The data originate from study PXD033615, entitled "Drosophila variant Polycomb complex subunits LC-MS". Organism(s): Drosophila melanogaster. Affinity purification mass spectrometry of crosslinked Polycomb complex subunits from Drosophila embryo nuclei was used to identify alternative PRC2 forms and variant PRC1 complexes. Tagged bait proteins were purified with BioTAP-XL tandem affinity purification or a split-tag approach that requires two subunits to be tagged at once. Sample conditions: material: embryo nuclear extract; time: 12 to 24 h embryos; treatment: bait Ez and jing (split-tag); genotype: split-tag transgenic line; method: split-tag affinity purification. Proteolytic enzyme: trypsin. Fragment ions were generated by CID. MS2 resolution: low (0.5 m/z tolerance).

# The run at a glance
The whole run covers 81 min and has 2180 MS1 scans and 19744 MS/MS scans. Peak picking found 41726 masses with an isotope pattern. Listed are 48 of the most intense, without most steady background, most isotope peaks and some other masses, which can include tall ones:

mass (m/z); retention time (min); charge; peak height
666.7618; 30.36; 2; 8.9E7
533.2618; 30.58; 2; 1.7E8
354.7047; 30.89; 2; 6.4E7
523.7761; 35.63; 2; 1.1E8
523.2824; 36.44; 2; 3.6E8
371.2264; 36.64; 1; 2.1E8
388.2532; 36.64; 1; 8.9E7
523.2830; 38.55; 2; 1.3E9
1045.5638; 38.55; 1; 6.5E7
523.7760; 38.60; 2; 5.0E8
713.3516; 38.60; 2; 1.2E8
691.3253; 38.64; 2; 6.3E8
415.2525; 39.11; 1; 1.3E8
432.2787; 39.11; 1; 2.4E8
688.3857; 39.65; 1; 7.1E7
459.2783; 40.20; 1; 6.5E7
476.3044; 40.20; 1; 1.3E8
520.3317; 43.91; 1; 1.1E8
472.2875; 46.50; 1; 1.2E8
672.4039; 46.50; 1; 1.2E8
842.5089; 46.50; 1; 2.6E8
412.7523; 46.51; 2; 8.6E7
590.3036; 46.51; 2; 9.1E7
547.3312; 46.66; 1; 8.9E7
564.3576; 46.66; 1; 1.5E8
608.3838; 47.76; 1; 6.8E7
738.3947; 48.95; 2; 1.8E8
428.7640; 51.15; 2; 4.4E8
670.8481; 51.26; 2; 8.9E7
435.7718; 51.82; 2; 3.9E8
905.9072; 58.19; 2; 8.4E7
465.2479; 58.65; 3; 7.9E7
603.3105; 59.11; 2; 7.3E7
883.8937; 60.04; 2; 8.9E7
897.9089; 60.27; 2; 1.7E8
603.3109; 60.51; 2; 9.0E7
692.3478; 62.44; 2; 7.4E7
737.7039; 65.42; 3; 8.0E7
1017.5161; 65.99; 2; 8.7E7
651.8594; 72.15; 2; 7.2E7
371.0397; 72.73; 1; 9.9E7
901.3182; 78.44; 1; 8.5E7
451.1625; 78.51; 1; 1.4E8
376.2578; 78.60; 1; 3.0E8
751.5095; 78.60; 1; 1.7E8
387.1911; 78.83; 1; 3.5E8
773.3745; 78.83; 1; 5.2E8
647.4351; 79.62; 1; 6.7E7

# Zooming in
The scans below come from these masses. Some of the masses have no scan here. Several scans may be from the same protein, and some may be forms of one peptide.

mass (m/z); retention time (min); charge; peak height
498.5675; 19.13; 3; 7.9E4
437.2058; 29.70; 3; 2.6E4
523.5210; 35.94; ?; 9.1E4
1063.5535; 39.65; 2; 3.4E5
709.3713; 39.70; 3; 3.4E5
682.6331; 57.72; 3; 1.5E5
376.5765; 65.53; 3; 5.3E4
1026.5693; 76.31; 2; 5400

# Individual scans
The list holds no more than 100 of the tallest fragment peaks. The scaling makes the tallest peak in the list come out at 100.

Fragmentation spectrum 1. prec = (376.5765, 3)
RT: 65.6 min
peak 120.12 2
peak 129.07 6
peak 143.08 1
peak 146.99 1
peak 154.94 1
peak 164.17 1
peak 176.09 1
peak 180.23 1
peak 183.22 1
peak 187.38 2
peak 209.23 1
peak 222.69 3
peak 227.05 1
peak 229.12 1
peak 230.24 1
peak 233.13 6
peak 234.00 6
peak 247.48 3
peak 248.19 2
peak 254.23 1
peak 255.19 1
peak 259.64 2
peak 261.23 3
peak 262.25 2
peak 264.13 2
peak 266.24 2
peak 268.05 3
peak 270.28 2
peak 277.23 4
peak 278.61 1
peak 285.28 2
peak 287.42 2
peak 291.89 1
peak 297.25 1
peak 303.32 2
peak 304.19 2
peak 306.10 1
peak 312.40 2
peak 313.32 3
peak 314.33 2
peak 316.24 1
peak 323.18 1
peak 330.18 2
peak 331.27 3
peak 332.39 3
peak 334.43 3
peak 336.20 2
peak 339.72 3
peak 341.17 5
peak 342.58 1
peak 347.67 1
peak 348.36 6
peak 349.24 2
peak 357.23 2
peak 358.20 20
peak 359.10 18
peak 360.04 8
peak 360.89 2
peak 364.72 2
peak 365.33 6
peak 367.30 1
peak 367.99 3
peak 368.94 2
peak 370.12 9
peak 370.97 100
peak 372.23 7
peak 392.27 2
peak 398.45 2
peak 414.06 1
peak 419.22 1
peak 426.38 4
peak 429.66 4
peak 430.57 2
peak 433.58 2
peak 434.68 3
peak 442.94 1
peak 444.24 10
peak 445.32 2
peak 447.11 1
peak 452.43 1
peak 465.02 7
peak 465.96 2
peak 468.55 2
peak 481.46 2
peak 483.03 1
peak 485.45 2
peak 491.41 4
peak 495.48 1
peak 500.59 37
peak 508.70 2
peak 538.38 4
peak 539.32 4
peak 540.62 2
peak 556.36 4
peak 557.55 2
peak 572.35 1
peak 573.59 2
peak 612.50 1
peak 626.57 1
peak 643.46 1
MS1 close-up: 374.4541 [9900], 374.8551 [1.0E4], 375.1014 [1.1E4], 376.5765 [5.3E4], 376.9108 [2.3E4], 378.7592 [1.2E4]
What each peak is: 370.97 = precursor-H2O³⁺, 500.59 = y10²⁺, 444.24 = y4, 370.12 = y7-H2O²⁺ or y7-NH3²⁺, 372.23 = b4, 556.36 = b6, 557.55 = b6+i, 445.32 = y4+i
Rank 1: KAATLAKPISK
Posterior probability: 99%
Not ruled out: none
Source protein: Nopp140-like nucleolar protein (Nopp140, Q7Z2C9)

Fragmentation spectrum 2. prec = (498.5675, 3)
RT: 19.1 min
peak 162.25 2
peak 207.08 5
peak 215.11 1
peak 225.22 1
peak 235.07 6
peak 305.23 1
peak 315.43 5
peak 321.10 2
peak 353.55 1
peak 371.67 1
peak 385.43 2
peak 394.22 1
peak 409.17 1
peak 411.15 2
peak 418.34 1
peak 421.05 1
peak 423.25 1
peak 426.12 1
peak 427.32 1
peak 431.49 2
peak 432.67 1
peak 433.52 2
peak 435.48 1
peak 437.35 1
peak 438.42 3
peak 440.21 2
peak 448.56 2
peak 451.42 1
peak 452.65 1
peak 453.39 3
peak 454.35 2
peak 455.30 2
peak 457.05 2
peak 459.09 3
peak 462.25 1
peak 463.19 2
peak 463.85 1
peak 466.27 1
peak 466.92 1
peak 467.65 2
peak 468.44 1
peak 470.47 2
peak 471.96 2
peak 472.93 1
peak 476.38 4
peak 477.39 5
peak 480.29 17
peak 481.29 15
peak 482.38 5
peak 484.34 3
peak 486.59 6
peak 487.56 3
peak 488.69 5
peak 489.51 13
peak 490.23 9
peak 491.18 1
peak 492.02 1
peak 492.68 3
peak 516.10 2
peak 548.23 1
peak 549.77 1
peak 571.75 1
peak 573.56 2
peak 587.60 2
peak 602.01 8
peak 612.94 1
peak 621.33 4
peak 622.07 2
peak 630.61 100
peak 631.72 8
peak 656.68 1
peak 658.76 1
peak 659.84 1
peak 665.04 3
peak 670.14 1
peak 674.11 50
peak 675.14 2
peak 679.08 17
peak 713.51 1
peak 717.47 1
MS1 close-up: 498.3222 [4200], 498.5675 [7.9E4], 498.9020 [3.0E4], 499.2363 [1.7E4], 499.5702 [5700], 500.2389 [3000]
What each peak is: 630.61 = y12²⁺, 674.11 = y13²⁺, 235.07 = b2, 207.08 = a2
Rank 1: FSGGDQDEATPNKK
Posterior probability: 99%
Not ruled out: none
Source protein: Nopp140-like nucleolar protein (Nopp140, Q7Z2C9)

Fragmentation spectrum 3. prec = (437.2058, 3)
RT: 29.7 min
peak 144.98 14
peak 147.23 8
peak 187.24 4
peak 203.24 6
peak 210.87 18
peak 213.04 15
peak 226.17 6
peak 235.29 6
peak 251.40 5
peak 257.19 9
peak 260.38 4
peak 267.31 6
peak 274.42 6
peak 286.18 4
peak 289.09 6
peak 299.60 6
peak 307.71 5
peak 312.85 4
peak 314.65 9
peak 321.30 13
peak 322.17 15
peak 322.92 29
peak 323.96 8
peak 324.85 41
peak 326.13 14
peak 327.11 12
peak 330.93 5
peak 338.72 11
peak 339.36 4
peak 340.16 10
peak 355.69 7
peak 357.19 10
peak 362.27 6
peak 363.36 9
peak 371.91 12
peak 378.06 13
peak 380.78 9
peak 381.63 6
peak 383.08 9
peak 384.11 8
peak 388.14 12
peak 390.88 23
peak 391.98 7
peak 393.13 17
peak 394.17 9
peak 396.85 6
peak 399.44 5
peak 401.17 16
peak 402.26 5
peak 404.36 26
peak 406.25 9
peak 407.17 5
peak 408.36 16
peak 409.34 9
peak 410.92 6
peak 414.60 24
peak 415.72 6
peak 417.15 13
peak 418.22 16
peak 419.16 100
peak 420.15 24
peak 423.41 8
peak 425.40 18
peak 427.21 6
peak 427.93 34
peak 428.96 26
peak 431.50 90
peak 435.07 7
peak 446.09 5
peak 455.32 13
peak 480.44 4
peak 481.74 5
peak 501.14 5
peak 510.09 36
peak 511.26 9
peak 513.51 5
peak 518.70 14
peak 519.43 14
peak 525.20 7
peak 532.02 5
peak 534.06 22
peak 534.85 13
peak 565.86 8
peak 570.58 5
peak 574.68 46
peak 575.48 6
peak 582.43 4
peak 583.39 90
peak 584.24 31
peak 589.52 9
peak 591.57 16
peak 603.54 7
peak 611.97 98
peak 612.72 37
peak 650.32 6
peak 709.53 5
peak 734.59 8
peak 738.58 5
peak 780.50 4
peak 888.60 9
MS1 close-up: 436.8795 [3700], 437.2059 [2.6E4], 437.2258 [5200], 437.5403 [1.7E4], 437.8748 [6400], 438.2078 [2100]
What each peak is: 611.97 = y10²⁺, 431.50 = precursor-H2O³⁺, 583.39 = y9²⁺, 404.36 = y3-H2O, 390.88 = y6²⁺, 408.36 = y10³⁺, 518.70 = y8²⁺ or b9²⁺, 326.13 = y5²⁺, 144.98 = b2, 321.30 = b6-H2O²⁺, 147.23 = y1, 582.43 = b10²⁺, 780.50 = y6
Rank 1: SGEQQENDFKK
Posterior probability: 99%
Not ruled out: none
Source protein: Nopp140-like nucleolar protein (Nopp140, Q7Z2C9)

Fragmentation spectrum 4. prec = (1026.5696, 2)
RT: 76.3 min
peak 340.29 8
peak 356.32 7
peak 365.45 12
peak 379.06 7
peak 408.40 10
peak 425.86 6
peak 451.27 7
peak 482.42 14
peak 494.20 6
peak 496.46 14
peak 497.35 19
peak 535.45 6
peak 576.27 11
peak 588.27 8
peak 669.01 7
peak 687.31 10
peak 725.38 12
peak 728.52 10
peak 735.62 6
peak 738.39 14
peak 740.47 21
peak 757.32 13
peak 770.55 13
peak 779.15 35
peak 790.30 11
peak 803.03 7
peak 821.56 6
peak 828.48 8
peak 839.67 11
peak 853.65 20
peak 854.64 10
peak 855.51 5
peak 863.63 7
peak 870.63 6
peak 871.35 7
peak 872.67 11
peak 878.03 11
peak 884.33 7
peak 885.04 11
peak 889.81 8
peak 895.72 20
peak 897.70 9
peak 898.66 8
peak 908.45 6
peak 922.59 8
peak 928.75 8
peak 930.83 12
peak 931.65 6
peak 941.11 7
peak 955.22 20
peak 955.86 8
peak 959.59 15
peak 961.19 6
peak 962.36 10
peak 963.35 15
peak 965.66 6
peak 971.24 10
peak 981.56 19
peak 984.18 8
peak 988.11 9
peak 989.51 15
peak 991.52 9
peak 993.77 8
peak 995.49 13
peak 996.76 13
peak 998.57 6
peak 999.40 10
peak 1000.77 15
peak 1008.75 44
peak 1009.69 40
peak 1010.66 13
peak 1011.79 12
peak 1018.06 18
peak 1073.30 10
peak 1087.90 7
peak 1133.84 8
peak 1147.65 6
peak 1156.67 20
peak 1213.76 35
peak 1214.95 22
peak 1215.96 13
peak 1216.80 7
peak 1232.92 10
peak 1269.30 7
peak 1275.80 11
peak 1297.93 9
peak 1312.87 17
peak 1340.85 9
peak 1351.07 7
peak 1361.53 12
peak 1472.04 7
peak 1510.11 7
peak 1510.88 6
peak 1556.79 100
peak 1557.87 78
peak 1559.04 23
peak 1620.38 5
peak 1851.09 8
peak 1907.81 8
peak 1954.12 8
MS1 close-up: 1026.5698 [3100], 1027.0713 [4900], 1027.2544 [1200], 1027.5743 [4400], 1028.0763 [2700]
What each peak is: 1556.79 = y15, 1557.87 = y15+i, 1009.69 = y10, 1213.76 = y12, 779.15 = y15²⁺, 1214.95 = y12+i, 740.47 = b7, 895.72 = y9, 1156.67 = y11, 1312.87 = y13, 496.46 = b5, 1010.66 = y10+i, 839.67 = b8, 871.35 = y17²⁺, 961.19 = y19-H2O²⁺, 821.56 = b8-H2O
Rank 1: LPTLAPFVGFNPLQNPAAGK
Posterior probability: 90%
Not ruled out: none
Source protein: Polycomb group protein Psc (Psc, P35820)

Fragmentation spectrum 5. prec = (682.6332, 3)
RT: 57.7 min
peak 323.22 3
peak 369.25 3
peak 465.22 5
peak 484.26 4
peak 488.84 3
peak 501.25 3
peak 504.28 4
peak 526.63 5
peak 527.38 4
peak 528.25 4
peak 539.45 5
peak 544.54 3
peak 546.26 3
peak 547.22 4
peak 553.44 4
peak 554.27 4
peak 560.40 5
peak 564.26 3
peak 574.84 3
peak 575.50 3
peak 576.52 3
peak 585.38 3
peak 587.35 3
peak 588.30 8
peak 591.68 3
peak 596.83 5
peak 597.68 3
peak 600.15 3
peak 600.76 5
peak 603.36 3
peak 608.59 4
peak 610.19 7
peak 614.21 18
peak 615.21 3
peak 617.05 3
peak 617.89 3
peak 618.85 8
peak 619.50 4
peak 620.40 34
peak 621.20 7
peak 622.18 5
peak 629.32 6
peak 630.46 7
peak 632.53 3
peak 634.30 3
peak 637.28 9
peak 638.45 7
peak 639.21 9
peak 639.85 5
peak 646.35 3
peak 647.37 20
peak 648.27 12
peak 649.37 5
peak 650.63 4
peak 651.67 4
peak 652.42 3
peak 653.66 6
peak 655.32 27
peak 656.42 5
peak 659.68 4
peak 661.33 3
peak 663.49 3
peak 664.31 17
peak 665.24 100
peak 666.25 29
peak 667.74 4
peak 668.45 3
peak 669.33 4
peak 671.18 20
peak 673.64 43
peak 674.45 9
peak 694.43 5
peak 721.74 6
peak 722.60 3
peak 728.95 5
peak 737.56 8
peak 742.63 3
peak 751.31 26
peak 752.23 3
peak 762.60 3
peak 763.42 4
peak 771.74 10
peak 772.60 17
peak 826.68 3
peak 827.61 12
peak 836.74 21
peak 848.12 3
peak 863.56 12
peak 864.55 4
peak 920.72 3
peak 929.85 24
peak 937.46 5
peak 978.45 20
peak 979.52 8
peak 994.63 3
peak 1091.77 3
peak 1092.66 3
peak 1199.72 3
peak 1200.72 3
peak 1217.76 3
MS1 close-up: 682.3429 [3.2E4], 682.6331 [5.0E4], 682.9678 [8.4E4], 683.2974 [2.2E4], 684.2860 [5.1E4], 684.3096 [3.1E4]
What each peak is: 620.40 = y18³⁺ or y7-NH3, 655.32 = y14-H2O²⁺, 751.31 = y9, 929.85 = y18²⁺, 836.74 = y17²⁺, 664.31 = y14²⁺, 827.61 = y17-H2O²⁺, 771.74 = y16²⁺, 637.28 = y7, 639.21 = b11-H2O²⁺, 937.46 = y11, 694.43 = y8, 465.22 = y5, 504.28 = b4, 752.23 = y9+i
Rank 1: STWETNKFN(+0.98)GEGGGDGGGFK
Posterior probability: 95%
Not ruled out: none
Source protein: Nopp140-like nucleolar protein (Nopp140, Q7Z2C9)

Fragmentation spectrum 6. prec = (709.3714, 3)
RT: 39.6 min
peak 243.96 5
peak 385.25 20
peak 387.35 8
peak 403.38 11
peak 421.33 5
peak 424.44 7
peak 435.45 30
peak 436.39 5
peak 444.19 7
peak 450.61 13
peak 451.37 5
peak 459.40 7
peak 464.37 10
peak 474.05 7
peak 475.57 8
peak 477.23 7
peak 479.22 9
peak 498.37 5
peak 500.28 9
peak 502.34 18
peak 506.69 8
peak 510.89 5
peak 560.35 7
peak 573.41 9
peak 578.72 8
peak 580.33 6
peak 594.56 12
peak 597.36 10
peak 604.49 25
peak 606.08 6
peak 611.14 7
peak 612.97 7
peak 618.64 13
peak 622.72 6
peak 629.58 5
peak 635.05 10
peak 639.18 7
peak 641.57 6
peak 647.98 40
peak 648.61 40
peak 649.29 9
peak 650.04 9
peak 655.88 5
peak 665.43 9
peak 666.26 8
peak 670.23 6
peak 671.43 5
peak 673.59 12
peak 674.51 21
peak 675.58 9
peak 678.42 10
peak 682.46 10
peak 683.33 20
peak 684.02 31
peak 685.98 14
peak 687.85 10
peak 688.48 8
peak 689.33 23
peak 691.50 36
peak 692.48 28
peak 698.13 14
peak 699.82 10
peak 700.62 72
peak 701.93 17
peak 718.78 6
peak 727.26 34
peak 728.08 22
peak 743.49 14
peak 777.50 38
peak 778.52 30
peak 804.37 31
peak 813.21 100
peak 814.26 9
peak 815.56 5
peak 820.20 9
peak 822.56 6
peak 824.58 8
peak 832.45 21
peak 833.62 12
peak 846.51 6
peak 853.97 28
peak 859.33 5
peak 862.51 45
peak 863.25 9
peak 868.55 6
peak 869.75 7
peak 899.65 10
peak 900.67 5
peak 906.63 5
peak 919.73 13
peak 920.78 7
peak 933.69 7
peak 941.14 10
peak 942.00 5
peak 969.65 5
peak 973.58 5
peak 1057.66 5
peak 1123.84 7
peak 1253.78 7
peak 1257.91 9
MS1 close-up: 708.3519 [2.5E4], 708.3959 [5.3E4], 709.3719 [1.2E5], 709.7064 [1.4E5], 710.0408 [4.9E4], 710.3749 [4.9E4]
What each peak is: 813.21 = y17²⁺, 647.98 = y13²⁺, 777.50 = y16²⁺, 727.26 = y15²⁺, 435.45 = y8²⁺, 604.49 = y5 or y12²⁺, 674.51 = b7 or y14-H2O²⁺, 832.45 = b9, 385.25 = b4-H2O, 502.34 = b5, 743.49 = b8-H2O, 833.62 = b9+i, 403.38 = b4 or y12³⁺, 573.41 = b6, 506.69 = y10²⁺, 869.75 = y8, 629.58 = b14²⁺
Rank 1: (+42.01)-SDSAVATSASPVAAPPATVEKK
Posterior probability: 99%
Not ruled out: none
Source protein: Histone H1 (His1, P02255)

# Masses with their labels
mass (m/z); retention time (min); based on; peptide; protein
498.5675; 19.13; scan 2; FSGGDQDEATPNKK; Nopp140
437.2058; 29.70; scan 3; SGEQQENDFKK; Nopp140
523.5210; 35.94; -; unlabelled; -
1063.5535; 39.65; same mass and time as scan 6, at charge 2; (+42.01)-SDSAVATSASPVAAPPATVEKK; His1
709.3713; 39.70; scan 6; (+42.01)-SDSAVATSASPVAAPPATVEKK; His1
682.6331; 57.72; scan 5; STWETNKFN(+0.98)GEGGGDGGGFK; Nopp140
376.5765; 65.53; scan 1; KAATLAKPISK; Nopp140
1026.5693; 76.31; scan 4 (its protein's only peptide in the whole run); LPTLAPFVGFNPLQNPAAGK; Psc (rests on one peptide)

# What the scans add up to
- Scans 1, 2, 3 and 5: 4 peptides of Nopp140-like nucleolar protein (Nopp140, Q7Z2C9). These scans cover residues 299-309, 559-572, 579-589 and 609-628 of its 720 residues.